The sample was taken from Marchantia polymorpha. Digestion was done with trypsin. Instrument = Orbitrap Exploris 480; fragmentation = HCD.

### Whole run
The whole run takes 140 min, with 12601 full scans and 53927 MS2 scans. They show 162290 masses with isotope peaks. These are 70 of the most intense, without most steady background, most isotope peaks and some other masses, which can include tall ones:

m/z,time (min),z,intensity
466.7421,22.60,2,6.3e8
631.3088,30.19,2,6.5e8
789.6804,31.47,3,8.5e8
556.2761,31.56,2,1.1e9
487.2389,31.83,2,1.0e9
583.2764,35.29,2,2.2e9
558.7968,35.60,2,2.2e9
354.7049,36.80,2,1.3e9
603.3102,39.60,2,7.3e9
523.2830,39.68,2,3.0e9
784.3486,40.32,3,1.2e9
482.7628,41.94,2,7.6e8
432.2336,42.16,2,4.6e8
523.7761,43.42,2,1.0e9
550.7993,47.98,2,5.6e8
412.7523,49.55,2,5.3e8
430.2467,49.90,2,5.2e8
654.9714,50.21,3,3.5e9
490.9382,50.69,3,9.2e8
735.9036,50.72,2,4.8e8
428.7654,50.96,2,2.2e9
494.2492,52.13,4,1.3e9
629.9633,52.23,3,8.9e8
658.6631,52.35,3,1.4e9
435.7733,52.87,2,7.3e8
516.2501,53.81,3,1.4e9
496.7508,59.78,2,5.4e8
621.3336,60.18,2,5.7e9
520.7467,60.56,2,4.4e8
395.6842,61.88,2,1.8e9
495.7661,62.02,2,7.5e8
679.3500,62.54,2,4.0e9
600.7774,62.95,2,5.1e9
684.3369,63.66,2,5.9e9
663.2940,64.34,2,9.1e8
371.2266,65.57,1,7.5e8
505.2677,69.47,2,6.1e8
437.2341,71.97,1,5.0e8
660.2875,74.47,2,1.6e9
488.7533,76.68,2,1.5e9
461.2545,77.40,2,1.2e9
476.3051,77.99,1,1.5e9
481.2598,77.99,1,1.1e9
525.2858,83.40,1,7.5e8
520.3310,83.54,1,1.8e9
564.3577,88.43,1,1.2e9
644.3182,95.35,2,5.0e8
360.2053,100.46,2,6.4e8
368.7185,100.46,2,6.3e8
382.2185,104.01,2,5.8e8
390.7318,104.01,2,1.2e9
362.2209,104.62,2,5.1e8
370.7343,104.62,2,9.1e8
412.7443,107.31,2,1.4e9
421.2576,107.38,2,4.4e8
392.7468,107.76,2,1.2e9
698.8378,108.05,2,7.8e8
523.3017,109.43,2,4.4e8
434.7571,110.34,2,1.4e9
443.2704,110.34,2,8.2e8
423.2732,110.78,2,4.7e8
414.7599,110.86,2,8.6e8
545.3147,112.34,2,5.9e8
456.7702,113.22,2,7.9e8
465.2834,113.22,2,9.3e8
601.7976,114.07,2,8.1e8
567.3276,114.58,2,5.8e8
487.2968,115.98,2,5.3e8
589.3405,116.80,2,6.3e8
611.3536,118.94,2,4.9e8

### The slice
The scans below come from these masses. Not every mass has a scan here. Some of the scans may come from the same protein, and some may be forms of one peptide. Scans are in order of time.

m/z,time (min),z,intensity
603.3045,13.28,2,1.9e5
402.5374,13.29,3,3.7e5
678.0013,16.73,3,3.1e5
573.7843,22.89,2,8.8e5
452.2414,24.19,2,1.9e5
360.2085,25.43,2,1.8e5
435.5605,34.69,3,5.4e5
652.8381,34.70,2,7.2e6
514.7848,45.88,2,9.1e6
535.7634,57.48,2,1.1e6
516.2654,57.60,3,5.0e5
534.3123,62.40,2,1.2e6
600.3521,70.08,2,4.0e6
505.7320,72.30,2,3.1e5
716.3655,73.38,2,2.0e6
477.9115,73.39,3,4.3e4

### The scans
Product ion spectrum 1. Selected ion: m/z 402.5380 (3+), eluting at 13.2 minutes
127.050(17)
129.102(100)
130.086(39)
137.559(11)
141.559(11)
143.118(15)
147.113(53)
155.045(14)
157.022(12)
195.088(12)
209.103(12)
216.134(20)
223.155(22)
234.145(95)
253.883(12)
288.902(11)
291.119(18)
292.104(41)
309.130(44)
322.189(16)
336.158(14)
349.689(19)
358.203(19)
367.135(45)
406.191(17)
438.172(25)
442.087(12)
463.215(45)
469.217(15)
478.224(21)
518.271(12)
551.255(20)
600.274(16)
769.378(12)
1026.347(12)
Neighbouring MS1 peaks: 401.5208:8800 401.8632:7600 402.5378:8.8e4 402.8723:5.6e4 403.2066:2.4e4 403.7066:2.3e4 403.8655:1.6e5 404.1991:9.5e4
Best match: GNHILAHGGDSK (almost certain, 99%)
Protein: non-specific serine/threonine protein kinase (Mp_7g00370, A0AAF6BUQ1)
Labelled peaks: y1-H2O+ = 129.102, y1-NH3+ = 130.086, y1+ = 147.113, b2-NH3+ = 155.045, y4-NH3++ = 195.088, internal AH = 209.103, y2-H2O+ = 216.134, y2+ = 234.145, b3-H2O+ = 291.119, b3-NH3+ = 292.104, b3+ = 309.130, internal LAH = 322.189, y7++ = 336.158, internal HGGD = 367.135, y4+ = 406.191, y5+ = 463.215, b10-NH3++ = 478.224, b5-NH3+ = 518.271, y6+ = 600.274

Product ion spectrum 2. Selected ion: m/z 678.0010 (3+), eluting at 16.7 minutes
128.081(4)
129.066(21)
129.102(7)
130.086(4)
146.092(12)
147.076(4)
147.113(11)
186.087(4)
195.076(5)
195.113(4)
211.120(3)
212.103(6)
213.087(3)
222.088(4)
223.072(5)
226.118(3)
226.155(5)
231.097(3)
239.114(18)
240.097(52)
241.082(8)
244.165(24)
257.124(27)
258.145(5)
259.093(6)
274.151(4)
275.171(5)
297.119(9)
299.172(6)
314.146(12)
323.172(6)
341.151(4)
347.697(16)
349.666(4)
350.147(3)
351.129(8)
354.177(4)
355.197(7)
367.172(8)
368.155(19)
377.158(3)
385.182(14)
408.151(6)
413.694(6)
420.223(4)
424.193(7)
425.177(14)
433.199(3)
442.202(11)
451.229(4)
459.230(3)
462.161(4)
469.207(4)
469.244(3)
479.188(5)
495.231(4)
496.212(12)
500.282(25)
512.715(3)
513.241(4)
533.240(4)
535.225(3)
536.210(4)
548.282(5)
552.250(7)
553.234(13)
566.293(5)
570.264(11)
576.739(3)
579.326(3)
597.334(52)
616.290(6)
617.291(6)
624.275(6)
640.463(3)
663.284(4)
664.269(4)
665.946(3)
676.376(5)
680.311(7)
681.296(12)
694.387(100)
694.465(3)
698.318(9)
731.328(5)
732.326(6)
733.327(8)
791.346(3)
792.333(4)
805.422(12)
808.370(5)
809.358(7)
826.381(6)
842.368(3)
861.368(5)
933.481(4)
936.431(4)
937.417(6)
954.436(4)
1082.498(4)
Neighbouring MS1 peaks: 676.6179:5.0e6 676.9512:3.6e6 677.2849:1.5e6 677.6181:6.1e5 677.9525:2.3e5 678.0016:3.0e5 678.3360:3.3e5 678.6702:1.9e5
Best match: QQGQQQQQQQQPPPQQK (almost certain, 99%)
Protein: non-specific serine/threonine protein kinase (Mp_7g00370, A0AAF6BUQ1)
Labelled peaks: y1-H2O+ = 129.102, y1-NH3+ = 130.086, y1+ = 147.113, internal QG = 186.087, internal PP = 195.113, internal QP = 226.118, b2-H2O+ = 239.114, b2-NH3+ = 240.097, b2+ = 257.124, y2-NH3+ = 258.145, y2+ = 275.171, b3-NH3+ = 297.119, y5++ = 299.172, b3+ = 314.146, internal QPP = 323.172, y6++ = 347.697, internal QQP = 354.177, internal QQQ = 385.182, internal QPPP = 420.223, b4-H2O+ = 424.193, b4-NH3+ = 425.177, b4+ = 442.202, internal QQPP = 451.229, y4+ = 500.282, internal QQQQ = 513.241, internal PPPQQ = 548.282, b5-H2O+ = 552.250, b5-NH3+ = 553.234, b5+ = 570.264, y5+ = 597.334, b6-H2O+ = 680.311, b6-NH3+ = 681.296, y6+ = 694.387, b6+ = 698.318, y7-NH3+ = 805.422, b7-H2O+ = 808.370, b7-NH3+ = 809.358, b7+ = 826.381, y8-NH3+ = 933.481, b8-H2O+ = 936.431, b8-NH3+ = 937.417, b8+ = 954.436, b9+ = 1082.498

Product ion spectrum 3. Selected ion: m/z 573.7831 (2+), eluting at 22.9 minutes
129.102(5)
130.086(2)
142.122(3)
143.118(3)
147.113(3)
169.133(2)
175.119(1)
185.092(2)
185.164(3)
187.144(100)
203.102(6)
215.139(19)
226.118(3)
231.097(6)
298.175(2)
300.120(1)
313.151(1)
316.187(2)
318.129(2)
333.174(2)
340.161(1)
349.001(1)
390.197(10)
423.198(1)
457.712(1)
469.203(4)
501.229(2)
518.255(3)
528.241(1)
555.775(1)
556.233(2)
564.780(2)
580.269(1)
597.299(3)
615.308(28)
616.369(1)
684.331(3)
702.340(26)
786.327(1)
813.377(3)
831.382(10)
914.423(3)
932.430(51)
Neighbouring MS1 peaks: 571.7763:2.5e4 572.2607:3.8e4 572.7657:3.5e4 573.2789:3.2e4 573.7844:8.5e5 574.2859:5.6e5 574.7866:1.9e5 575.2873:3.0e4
Best match: TITESPQGGEK (almost certain, 99%)
Protein: non-specific serine/threonine protein kinase (Mp_7g00370, A0AAF6BUQ1)
Labelled peaks: y1-H2O+ = 129.102, y1-NH3+ = 130.086, y1+ = 147.113, internal SP = 185.092, a2+ = 187.144, internal TE-CO = 203.102, b2+ = 215.139, internal PQ = 226.118, internal TE = 231.097, b3-H2O+ = 298.175, internal TES-H2O = 300.120, internal SPQ = 313.151, b3+ = 316.187, internal TES = 318.129, y3+ = 333.174, internal PQGG = 340.161, y4+ = 390.197, y9-H2O++ = 457.712, internal PQGGE = 469.203, y5-NH3+ = 501.229, y5+ = 518.255, precursor-H2O++ = 564.780, y6-H2O+ = 597.299, y6+ = 615.308, y7-H2O+ = 684.331, y7+ = 702.340, y8-H2O+ = 813.377, y8+ = 831.382, y9-H2O+ = 914.423, y9+ = 932.430

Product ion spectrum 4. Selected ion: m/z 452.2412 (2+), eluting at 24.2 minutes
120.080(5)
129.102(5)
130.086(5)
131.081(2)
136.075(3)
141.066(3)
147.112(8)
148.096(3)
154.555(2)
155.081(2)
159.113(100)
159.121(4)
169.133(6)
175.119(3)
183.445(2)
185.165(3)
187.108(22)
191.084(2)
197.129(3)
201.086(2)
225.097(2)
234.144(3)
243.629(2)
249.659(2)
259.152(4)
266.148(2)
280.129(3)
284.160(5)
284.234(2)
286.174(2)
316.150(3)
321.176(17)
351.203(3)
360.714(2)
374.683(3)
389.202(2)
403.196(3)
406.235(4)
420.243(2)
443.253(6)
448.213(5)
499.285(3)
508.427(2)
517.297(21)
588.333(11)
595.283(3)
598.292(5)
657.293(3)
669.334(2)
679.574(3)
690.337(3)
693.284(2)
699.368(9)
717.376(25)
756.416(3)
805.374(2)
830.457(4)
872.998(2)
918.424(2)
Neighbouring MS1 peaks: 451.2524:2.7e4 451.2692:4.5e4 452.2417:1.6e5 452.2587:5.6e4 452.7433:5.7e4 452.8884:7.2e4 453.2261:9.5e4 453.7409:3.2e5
Best match: SVEAPVSSK (almost certain, 99%)
Protein: Uncharacterized protein (AXG93_3556s1030, A0A176WJB8)
Labelled peaks: y1-H2O+ = 129.102, y1-NH3+ = 130.086, y1+ = 147.112, a2+ = 159.113, internal PV-CO = 169.133, b2+ = 187.108, internal PV = 197.129, internal EA = 201.086, y2+ = 234.144, y5++ = 259.152, internal PVS-H2O = 266.148, internal PVS = 284.160, b3+ = 316.150, y3+ = 321.176, y4+ = 420.243, y5-H2O+ = 499.285, y5+ = 517.297, y6+ = 588.333, y7-H2O+ = 699.368, y7+ = 717.376

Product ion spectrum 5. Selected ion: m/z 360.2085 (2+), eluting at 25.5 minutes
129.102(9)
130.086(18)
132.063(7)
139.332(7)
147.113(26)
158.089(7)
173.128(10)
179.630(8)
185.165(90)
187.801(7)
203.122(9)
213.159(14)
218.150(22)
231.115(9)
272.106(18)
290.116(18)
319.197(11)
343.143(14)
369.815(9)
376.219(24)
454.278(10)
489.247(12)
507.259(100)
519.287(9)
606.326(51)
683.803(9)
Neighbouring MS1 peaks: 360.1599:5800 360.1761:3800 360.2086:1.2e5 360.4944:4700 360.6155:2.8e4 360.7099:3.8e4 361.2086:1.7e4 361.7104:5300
Best match: IVMGTAK (almost certain, 99%)
Protein: non-specific serine/threonine protein kinase (Mp_7g00370, A0AAF6BUQ1)
Labelled peaks: y1-H2O+ = 129.102, y1-NH3+ = 130.086, y1+ = 147.113, a2+ = 185.165, internal VM-CO = 203.122, b2+ = 213.159, y2+ = 218.150, internal VM = 231.115, internal MGT-H2O = 272.106, internal MGT = 290.116, y3+ = 319.197, y4+ = 376.219, y5-H2O+ = 489.247, y5+ = 507.259, y6+ = 606.326

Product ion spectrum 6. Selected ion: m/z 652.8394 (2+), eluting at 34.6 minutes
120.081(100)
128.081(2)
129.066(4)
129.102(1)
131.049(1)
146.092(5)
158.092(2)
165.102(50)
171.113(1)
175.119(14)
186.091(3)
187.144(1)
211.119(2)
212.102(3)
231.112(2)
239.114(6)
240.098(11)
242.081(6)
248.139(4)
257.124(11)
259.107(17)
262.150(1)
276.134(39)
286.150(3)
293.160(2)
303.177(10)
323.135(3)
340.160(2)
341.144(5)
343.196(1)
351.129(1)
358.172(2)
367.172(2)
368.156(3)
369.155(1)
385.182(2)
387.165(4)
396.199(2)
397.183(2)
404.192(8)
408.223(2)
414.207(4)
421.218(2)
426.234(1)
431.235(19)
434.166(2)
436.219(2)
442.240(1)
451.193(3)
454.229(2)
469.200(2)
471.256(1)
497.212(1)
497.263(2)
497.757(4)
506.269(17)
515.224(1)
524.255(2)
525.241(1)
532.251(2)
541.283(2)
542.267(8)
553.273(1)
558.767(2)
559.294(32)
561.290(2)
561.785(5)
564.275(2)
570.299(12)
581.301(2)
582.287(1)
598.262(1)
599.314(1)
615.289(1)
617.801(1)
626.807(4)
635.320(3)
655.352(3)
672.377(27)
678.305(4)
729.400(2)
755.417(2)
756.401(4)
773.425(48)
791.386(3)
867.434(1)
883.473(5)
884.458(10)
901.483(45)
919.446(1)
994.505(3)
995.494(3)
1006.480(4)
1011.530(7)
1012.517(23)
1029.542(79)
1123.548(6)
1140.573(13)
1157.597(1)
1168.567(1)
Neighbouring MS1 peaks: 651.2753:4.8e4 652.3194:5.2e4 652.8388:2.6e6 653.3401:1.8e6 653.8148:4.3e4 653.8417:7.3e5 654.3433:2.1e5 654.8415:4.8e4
Best match: FQQQTLQQQR (almost certain, 99%)
Protein: non-specific serine/threonine protein kinase (Mp_7g00370, A0AAF6BUQ1)
Labelled peaks: Imm-F = 120.081, y1-NH3+ = 158.092, y1+ = 175.119, a2+ = 248.139, internal QQ = 257.124, b2-NH3+ = 259.107, b2+ = 276.134, y2-NH3+ = 286.150, y2+ = 303.177, internal QQT-H2O = 340.160, internal QTL = 343.196, internal QQT = 358.172, internal QQQ = 385.182, b3-NH3+ = 387.165, b3+ = 404.192, y3-NH3+ = 414.207, y3+ = 431.235, y7-H2O++ = 442.240, internal QQTL = 471.256, y8-H2O++ = 506.269, b4-NH3+ = 515.224, b4+ = 532.251, y4-H2O+ = 541.283, y4-NH3+ = 542.267, y4+ = 559.294, y9-H2O++ = 570.299, b5-H2O+ = 615.289, y5-NH3+ = 655.352, y5+ = 672.377, y6-H2O+ = 755.417, y6-NH3+ = 756.401, y6+ = 773.425, y7-H2O+ = 883.473, y7-NH3+ = 884.458, y7+ = 901.483, y8-H2O+ = 1011.530, y8-NH3+ = 1012.517, y8+ = 1029.542, y9-NH3+ = 1140.573, y9+ = 1157.597

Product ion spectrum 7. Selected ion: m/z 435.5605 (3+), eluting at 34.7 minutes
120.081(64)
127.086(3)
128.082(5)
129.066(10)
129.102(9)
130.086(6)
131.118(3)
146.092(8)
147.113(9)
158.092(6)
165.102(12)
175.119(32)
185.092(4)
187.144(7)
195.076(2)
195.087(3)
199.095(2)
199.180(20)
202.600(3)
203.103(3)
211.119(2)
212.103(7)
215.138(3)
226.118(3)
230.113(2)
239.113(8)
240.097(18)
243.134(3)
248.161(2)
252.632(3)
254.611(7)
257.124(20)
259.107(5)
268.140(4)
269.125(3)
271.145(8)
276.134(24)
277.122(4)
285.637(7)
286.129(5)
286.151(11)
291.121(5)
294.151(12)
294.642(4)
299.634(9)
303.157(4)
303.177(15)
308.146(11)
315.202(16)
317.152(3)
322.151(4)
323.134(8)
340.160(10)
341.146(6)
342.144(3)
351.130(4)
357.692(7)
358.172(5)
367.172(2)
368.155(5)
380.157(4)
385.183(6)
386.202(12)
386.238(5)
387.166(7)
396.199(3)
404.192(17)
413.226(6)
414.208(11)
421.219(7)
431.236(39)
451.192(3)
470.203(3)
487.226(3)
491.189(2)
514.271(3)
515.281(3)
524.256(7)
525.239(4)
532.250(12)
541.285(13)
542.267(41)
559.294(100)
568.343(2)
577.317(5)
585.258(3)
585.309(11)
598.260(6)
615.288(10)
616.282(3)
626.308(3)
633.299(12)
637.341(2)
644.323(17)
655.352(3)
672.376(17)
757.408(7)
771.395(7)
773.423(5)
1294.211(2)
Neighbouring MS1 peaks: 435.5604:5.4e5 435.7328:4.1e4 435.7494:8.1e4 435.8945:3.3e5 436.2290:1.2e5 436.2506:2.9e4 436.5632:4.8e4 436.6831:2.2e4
The same neutral mass as scan 6, at another charge and at about the same time. The peaks in common include that scan's b3+, b4+, y1+, y2+, y3+, y4+, y5+ and y6+.
Best match: FQQQTLQQQR (almost certain, 99%)
Protein: non-specific serine/threonine protein kinase (Mp_7g00370, A0AAF6BUQ1)
Labelled peaks: Imm-F = 120.081, y1-NH3+ = 158.092, y1+ = 175.119, internal TL-CO = 187.144, internal QT-H2O = 212.103, internal TL = 215.138, internal QT = 230.113, internal QQ = 257.124, b2-NH3+ = 259.107, b2+ = 276.134, y2-NH3+ = 286.151, y2+ = 303.177, internal QQT-H2O = 340.160, internal QQT = 358.172, internal QQQ = 385.183, b3-NH3+ = 387.166, b3+ = 404.192, y3-H2O+ = 413.226, y3-NH3+ = 414.208, y3+ = 431.236, b4+ = 532.250, y4-H2O+ = 541.285, y4-NH3+ = 542.267, y4+ = 559.294, b5-H2O+ = 615.288, b5+ = 633.299, y5-NH3+ = 655.352, y5+ = 672.376, y6+ = 773.423

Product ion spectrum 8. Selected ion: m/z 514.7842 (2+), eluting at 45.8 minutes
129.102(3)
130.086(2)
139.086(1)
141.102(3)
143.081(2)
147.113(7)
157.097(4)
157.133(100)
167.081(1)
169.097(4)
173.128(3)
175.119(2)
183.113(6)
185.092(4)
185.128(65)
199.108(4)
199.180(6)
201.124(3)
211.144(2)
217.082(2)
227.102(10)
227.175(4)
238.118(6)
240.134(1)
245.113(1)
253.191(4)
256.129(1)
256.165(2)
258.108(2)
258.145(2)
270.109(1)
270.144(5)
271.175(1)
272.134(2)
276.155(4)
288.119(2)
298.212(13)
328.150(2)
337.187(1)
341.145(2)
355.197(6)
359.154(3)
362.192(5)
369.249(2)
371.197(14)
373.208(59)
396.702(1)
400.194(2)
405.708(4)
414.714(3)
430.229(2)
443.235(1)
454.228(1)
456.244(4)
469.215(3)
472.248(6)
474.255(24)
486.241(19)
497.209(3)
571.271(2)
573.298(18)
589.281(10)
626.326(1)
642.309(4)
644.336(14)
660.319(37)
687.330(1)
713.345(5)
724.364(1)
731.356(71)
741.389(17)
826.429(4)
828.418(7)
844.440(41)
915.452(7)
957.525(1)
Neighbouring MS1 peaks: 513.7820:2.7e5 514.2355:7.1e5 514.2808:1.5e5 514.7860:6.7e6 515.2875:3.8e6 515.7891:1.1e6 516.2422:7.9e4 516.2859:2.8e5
Best match: ALLAADTPEK (almost certain, 99%)
Protein: non-specific serine/threonine protein kinase (Mp_7g00370, A0AAF6BUQ1)
Labelled peaks: y1-H2O+ = 129.102, y1-NH3+ = 130.086, internal AA = 143.081, y1+ = 147.113, a2+ = 157.133, b2+ = 185.128, internal TP = 199.108, internal LL-CO = 199.180, internal DT = 217.082, internal PE = 227.102, internal LL = 227.175, internal LAA = 256.165, internal AAD = 258.108, y2-H2O+ = 258.145, internal ADT-H2O = 270.109, y2+ = 276.155, internal ADT = 288.119, b3+ = 298.212, internal TPE = 328.150, y3-H2O+ = 355.197, internal AADT = 359.154, b4+ = 369.249, y3+ = 373.208, y4-H2O+ = 456.244, y4+ = 474.255, y5-H2O+ = 571.271, y5+ = 589.281, y6-H2O+ = 642.309, y6+ = 660.319, y7-H2O+ = 713.345, y7+ = 731.356, y8-H2O+ = 826.429, y8+ = 844.440, y9+ = 957.525

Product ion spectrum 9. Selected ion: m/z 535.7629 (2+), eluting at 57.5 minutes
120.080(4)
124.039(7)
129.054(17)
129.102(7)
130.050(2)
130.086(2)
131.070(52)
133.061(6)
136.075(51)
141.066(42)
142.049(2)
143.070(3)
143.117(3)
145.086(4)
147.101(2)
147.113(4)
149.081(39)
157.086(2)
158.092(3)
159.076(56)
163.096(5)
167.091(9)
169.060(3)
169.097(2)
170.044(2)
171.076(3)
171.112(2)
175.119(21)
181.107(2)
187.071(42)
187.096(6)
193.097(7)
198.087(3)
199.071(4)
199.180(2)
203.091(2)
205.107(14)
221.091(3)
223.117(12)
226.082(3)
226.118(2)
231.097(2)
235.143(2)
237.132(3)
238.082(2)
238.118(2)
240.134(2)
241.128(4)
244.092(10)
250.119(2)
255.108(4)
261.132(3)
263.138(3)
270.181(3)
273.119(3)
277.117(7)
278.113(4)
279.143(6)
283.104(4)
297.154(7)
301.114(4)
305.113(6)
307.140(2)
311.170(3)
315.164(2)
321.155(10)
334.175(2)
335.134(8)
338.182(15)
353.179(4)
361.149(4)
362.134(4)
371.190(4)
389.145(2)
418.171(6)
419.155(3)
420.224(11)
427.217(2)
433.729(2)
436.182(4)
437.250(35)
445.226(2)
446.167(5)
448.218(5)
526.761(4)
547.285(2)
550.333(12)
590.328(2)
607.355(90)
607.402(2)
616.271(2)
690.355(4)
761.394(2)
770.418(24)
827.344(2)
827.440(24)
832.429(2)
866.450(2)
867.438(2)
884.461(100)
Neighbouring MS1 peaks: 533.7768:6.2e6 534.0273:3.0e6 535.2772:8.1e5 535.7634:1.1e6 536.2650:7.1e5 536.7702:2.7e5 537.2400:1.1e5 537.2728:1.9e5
Best match: GEGGYGIVYR (highly likely, 90%)
Protein: non-specific serine/threonine protein kinase (Mp_7g00370, A0AAF6BUQ1)
Labelled peaks: Imm-Y = 136.075, internal GI-CO = 143.117, y1-NH3+ = 158.092, a2+ = 159.076, b2-H2O+ = 169.060, internal GI = 171.112, y1+ = 175.119, b2+ = 187.071, internal GY-CO = 193.097, internal GY = 221.091, b3-H2O+ = 226.082, internal VY-CO = 235.143, b3+ = 244.092, internal VY = 263.138, internal GIV = 270.181, a4+ = 273.119, internal GGY = 278.113, b4-H2O+ = 283.104, b4+ = 301.114, y2-NH3+ = 321.155, internal YGI = 334.175, internal GGYG = 335.134, y2+ = 338.182, y3-NH3+ = 420.224, y3+ = 437.250, b5-H2O+ = 446.167, precursor-H2O++ = 526.761, y4+ = 550.333, y5-NH3+ = 590.328, y5+ = 607.355, b7-H2O+ = 616.271, y6+ = 770.418, y7+ = 827.440, y8-NH3+ = 867.438, y8+ = 884.461

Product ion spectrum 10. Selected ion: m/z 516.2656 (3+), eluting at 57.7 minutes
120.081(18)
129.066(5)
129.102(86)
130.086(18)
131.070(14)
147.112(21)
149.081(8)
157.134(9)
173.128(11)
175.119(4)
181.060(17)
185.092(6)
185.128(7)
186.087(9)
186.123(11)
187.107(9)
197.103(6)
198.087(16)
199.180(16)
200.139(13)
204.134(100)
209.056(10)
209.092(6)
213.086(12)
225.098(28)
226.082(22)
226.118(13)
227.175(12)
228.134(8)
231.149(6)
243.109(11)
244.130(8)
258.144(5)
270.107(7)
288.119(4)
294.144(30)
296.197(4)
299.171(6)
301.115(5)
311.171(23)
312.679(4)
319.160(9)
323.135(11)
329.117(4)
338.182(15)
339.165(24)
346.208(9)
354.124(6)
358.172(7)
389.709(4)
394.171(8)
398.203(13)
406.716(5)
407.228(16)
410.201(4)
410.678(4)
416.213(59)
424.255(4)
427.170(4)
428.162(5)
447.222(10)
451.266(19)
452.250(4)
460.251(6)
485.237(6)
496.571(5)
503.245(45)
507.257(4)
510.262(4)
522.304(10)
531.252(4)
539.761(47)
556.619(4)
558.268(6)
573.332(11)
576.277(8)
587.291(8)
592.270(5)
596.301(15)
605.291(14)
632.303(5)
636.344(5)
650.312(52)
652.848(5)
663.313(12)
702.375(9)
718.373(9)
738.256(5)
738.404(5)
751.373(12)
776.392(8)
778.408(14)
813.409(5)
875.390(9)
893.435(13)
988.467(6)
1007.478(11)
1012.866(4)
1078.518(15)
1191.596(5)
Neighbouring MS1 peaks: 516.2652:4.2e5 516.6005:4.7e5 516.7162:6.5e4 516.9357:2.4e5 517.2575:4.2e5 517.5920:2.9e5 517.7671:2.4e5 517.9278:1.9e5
Best match: QNLLANDKFSPDGK (almost certain, 99%)
Protein: non-specific serine/threonine protein kinase (Mp_7g00370, A0AAF6BUQ1)
Labelled peaks: Imm-F = 120.081, y1-H2O+ = 129.102, y1-NH3+ = 130.086, y1+ = 147.112, internal LA-CO = 157.134, internal SP = 185.092, internal LA = 185.128, internal AN = 186.087, y2-H2O+ = 186.123, y2-NH3+ = 187.107, internal LL-CO = 199.180, y2+ = 204.134, internal PD = 213.086, b2-H2O+ = 225.098, b2-NH3+ = 226.082, internal LL = 227.175, internal NL = 228.134, b2+ = 243.109, internal DK = 244.130, internal PDG = 270.107, internal LAN = 299.171, internal AND = 301.115, y3+ = 319.160, b3-H2O+ = 338.182, b3-NH3+ = 339.165, internal NDK = 358.172, y7++ = 389.709, y4-H2O+ = 398.203, y4+ = 416.213, y8++ = 447.222, b4-H2O+ = 451.266, b4-NH3+ = 452.250, y5-H2O+ = 485.237, y5+ = 503.245, precursor-H2O+++ = 510.262, b5-H2O+ = 522.304, y10-NH3++ = 531.252, y10++ = 539.761, y11-H2O++ = 587.291, y11++ = 596.301, y6-H2O+ = 632.303, b6-H2O+ = 636.344, y6+ = 650.312, y12++ = 652.848, b7-H2O+ = 751.373, y7+ = 778.408, y8+ = 893.435, y9+ = 1007.478, y10+ = 1078.518, y11+ = 1191.596
Probable second peptide in the scan: KAFEELQEINAQK, 3+, precursor 516.61. Ions: b2+ = 200.139, y3+ = 346.208, y4+ = 460.251, y5+ = 573.332, b5+ = 605.291, y6+ = 702.375, b6+ = 718.373

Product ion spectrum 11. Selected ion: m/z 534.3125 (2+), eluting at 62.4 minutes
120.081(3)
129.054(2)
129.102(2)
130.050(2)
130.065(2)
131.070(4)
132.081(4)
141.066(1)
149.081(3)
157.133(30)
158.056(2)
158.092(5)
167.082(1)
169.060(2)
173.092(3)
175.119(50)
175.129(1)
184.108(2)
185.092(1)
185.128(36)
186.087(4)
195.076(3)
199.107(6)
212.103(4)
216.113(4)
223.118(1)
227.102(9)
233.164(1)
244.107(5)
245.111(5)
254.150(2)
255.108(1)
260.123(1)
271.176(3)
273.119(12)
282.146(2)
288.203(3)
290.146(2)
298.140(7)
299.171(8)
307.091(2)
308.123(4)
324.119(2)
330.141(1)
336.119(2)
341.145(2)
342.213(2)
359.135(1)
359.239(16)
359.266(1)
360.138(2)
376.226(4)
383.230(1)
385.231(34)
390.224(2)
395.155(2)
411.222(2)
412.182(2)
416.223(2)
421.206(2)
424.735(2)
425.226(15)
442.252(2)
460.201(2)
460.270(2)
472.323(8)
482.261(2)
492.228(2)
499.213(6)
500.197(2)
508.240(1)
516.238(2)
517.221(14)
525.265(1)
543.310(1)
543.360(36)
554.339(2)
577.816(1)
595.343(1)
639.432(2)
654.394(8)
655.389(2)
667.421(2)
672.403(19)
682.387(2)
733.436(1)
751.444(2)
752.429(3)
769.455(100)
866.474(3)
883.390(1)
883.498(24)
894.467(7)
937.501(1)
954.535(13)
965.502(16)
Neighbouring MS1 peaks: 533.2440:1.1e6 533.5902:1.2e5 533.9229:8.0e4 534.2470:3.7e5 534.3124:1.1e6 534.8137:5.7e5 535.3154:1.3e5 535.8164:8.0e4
Best match: LANPEAIAIR (almost certain, 99%)
Protein: Uncharacterized protein (AXG93_3556s1030, A0A176WJB8)
Labelled peaks: a2+ = 157.133, y1-NH3+ = 158.092, y1+ = 175.119, internal NP-CO = 184.108, b2+ = 185.128, internal AN = 186.087, internal PE-CO = 199.107, internal NP = 212.103, internal PE = 227.102, a3+ = 271.176, b3-NH3+ = 282.146, y2+ = 288.203, internal PEA = 298.140, b3+ = 299.171, internal NPE = 341.145, y3-NH3+ = 342.213, y3+ = 359.239, y7-H2O++ = 376.226, y7++ = 385.231, internal PEAI = 411.222, internal ANPE = 412.182, y8++ = 442.252, y4+ = 472.323, internal PEAIA = 482.261, b5-NH3+ = 508.240, b5+ = 525.265, y5+ = 543.360, internal PEAIAI = 595.343, y6-H2O+ = 654.394, y6+ = 672.403, y7-H2O+ = 751.444, y7-NH3+ = 752.429, y7+ = 769.455, y8-NH3+ = 866.474, y8+ = 883.498, y9-NH3+ = 937.501, y9+ = 954.535

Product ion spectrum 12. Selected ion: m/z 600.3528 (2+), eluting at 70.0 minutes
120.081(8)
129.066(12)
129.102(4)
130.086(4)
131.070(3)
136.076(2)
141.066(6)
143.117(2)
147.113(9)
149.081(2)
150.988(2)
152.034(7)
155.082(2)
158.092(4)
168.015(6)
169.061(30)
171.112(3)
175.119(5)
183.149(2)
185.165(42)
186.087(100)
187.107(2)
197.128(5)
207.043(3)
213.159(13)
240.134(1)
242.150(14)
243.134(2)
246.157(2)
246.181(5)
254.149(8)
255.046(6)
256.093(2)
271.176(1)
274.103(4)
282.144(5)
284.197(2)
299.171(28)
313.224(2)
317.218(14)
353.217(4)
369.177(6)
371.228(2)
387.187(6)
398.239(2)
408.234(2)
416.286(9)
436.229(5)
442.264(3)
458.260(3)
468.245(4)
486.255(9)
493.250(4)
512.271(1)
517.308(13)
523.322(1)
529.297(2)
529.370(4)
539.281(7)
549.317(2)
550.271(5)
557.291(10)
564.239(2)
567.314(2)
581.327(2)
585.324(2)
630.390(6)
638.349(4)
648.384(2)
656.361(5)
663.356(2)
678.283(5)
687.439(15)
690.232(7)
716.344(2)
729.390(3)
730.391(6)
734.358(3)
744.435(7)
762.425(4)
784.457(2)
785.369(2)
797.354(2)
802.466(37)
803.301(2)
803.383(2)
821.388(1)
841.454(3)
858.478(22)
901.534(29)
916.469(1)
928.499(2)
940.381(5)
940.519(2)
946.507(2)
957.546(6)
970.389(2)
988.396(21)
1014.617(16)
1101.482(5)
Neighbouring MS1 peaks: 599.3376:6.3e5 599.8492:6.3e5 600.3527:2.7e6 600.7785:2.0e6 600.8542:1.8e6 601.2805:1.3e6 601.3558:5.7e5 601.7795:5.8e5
Best match: GQLVDGTLVAVK (almost certain, 99%)
Protein: non-specific serine/threonine protein kinase (Mp_7g00370, A0AAF6BUQ1)
Labelled peaks: y1-H2O+ = 129.102, y1-NH3+ = 130.086, internal VA-CO = 143.117, y1+ = 147.113, a2+ = 158.092, b2-NH3+ = 169.061, internal VA = 171.112, internal LV-CO = 185.165, b2+ = 186.087, internal LV = 213.159, internal QL = 242.150, y2+ = 246.181, internal DGT-H2O = 256.093, a3+ = 271.176, internal DGT = 274.103, b3-NH3+ = 282.144, internal LVA = 284.197, b3+ = 299.171, y3+ = 317.218, internal GTLV = 371.228, internal DGTL = 387.187, b4+ = 398.239, y4+ = 416.286, y9-H2O++ = 442.264, y5+ = 529.370, y7+ = 687.439, y8-H2O+ = 784.457, y8+ = 802.466, y9+ = 901.534, y10+ = 1014.617

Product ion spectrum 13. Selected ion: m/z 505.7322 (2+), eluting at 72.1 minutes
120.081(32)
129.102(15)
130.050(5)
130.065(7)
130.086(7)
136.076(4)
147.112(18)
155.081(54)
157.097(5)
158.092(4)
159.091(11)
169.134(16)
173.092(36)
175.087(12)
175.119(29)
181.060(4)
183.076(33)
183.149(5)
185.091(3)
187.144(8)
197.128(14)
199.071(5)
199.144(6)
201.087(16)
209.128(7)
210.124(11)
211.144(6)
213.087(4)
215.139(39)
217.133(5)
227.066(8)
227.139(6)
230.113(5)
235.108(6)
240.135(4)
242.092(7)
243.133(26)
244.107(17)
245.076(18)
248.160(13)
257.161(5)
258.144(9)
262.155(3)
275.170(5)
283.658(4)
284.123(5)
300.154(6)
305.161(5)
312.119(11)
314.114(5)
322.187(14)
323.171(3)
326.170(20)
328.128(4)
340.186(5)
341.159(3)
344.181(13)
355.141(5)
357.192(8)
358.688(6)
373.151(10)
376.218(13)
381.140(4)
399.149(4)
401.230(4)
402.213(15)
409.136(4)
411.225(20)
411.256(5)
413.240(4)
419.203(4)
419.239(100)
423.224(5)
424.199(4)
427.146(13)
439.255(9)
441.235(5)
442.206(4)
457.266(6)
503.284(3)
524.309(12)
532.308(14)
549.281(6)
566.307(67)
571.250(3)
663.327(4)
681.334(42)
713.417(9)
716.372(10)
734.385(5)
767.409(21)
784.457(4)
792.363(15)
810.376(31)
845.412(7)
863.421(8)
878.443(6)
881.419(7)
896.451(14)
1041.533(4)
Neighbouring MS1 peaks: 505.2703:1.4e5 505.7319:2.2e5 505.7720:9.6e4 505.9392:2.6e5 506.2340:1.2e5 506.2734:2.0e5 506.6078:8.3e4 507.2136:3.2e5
Best match: EAEDFPFR (almost certain, 99%)
Protein: non-specific serine/threonine protein kinase (Mp_7g00370, A0AAF6BUQ1)
Labelled peaks: Imm-F = 120.081, y1-NH3+ = 158.092, a2+ = 173.092, y1+ = 175.119, b2-H2O+ = 183.076, b2+ = 201.087, internal ED-H2O = 227.066, internal ED = 245.076, y4++ = 283.658, y2-NH3+ = 305.161, b3-H2O+ = 312.119, y2+ = 322.187, y3-H2O+ = 401.230, y3-NH3+ = 402.213, y3+ = 419.239, b4-H2O+ = 427.146, y4-NH3+ = 549.281, y4+ = 566.307, y5-H2O+ = 663.327, y5+ = 681.334, y6-H2O+ = 792.363, y6+ = 810.376, y7+ = 881.419

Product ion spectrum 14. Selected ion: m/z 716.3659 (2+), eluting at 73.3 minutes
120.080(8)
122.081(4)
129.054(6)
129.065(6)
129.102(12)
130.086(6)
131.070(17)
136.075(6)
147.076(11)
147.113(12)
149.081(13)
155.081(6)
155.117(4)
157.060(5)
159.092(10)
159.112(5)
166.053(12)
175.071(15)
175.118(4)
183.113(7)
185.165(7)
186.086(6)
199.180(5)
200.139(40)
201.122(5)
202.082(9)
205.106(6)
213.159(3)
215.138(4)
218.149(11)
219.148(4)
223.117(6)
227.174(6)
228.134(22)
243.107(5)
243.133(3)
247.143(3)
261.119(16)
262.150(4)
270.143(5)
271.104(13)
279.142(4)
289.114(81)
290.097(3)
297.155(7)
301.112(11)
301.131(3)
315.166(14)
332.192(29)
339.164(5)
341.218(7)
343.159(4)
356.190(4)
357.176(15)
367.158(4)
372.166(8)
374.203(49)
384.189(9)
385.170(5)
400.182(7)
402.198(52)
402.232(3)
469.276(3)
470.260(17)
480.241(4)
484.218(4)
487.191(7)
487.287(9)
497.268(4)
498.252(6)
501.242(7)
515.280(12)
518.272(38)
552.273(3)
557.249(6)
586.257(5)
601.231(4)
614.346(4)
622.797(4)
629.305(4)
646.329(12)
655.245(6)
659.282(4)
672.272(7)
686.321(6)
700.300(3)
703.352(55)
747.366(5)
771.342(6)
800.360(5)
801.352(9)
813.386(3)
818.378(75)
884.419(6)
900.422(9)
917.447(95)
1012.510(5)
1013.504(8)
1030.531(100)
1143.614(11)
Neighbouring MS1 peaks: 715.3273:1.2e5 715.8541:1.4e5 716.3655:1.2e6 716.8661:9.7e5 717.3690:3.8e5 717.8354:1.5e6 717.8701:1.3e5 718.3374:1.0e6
Best match: SSNILVDGQWNAK (almost certain, 99%)
Protein: non-specific serine/threonine protein kinase (Mp_7g00370, A0AAF6BUQ1)
Labelled peaks: y1-H2O+ = 129.102, y1-NH3+ = 130.086, a2+ = 147.076, y1+ = 147.113, b2-H2O+ = 157.060, Imm-W = 159.092, b2+ = 175.071, internal LV-CO = 185.165, internal GQ = 186.086, internal IL-CO = 199.180, y2-H2O+ = 200.139, y2-NH3+ = 201.122, internal SN = 202.082, internal LV = 213.159, y2+ = 218.149, internal IL = 227.174, internal NI = 228.134, a3+ = 261.119, b3-H2O+ = 271.104, b3+ = 289.114, internal DGQ = 301.112, internal WN = 301.131, y3-NH3+ = 315.166, y3+ = 332.192, internal NIL = 341.218, internal GQW = 372.166, a4+ = 374.203, b4-H2O+ = 384.189, b4-NH3+ = 385.170, internal VDGQ = 400.182, b4+ = 402.198, internal DGQW = 487.191, a5+ = 487.287, b5-H2O+ = 497.268, b5-NH3+ = 498.252, y4-NH3+ = 501.242, b5+ = 515.280, y4+ = 518.272, b6+ = 614.346, y5-NH3+ = 629.305, y5+ = 646.329, y6-NH3+ = 686.321, y6+ = 703.352, y7-H2O+ = 800.360, y7-NH3+ = 801.352, y7+ = 818.378, y8-NH3+ = 900.422, y8+ = 917.447, y9-H2O+ = 1012.510, y9-NH3+ = 1013.504, y9+ = 1030.531, y10+ = 1143.614

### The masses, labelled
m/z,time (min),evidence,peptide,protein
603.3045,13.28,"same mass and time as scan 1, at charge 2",GNHILAHGGDSK,non-specific serine/threonine protein kinase (A0AAF6BUQ1)
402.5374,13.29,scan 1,GNHILAHGGDSK,non-specific serine/threonine protein kinase (A0AAF6BUQ1)
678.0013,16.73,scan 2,QQGQQQQQQQQPPPQQK,non-specific serine/threonine protein kinase (A0AAF6BUQ1)
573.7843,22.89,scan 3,TITESPQGGEK,non-specific serine/threonine protein kinase (A0AAF6BUQ1)
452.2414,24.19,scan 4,SVEAPVSSK,Uncharacterized protein (A0A176WJB8)
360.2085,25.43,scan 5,IVMGTAK,non-specific serine/threonine protein kinase (A0AAF6BUQ1)
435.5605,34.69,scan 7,FQQQTLQQQR,non-specific serine/threonine protein kinase (A0AAF6BUQ1)
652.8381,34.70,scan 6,FQQQTLQQQR,non-specific serine/threonine protein kinase (A0AAF6BUQ1)
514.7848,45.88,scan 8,ALLAADTPEK,non-specific serine/threonine protein kinase (A0AAF6BUQ1)
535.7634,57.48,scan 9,GEGGYGIVYR,non-specific serine/threonine protein kinase (A0AAF6BUQ1)
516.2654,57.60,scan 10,QNLLANDKFSPDGK,non-specific serine/threonine protein kinase (A0AAF6BUQ1)
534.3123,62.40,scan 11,LANPEAIAIR,Uncharacterized protein (A0A176WJB8)
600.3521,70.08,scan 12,GQLVDGTLVAVK,non-specific serine/threonine protein kinase (A0AAF6BUQ1)
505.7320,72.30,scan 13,EAEDFPFR,non-specific serine/threonine protein kinase (A0AAF6BUQ1)
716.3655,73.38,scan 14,SSNILVDGQWNAK,non-specific serine/threonine protein kinase (A0AAF6BUQ1)
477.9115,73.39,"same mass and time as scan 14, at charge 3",SSNILVDGQWNAK,non-specific serine/threonine protein kinase (A0AAF6BUQ1)

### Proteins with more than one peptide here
- Scans 1, 2, 3, 5, 6, 7, 8, 9, 10, 12, 13 and 14: 11 peptides of non-specific serine/threonine protein kinase (Mp_7g00370, A0AAF6BUQ1). These scans cover residues 91-101, 116-132, 138-147, 155-168, 218-229, 238-247, 296-317, 394-400, 420-432 and 563-570 of its 641 residues.
- Scans 4 and 11: 2 peptides of Uncharacterized protein (AXG93_3556s1030, A0A176WJB8). These scans cover residues 378-387 and 934-942 of its 1589 residues.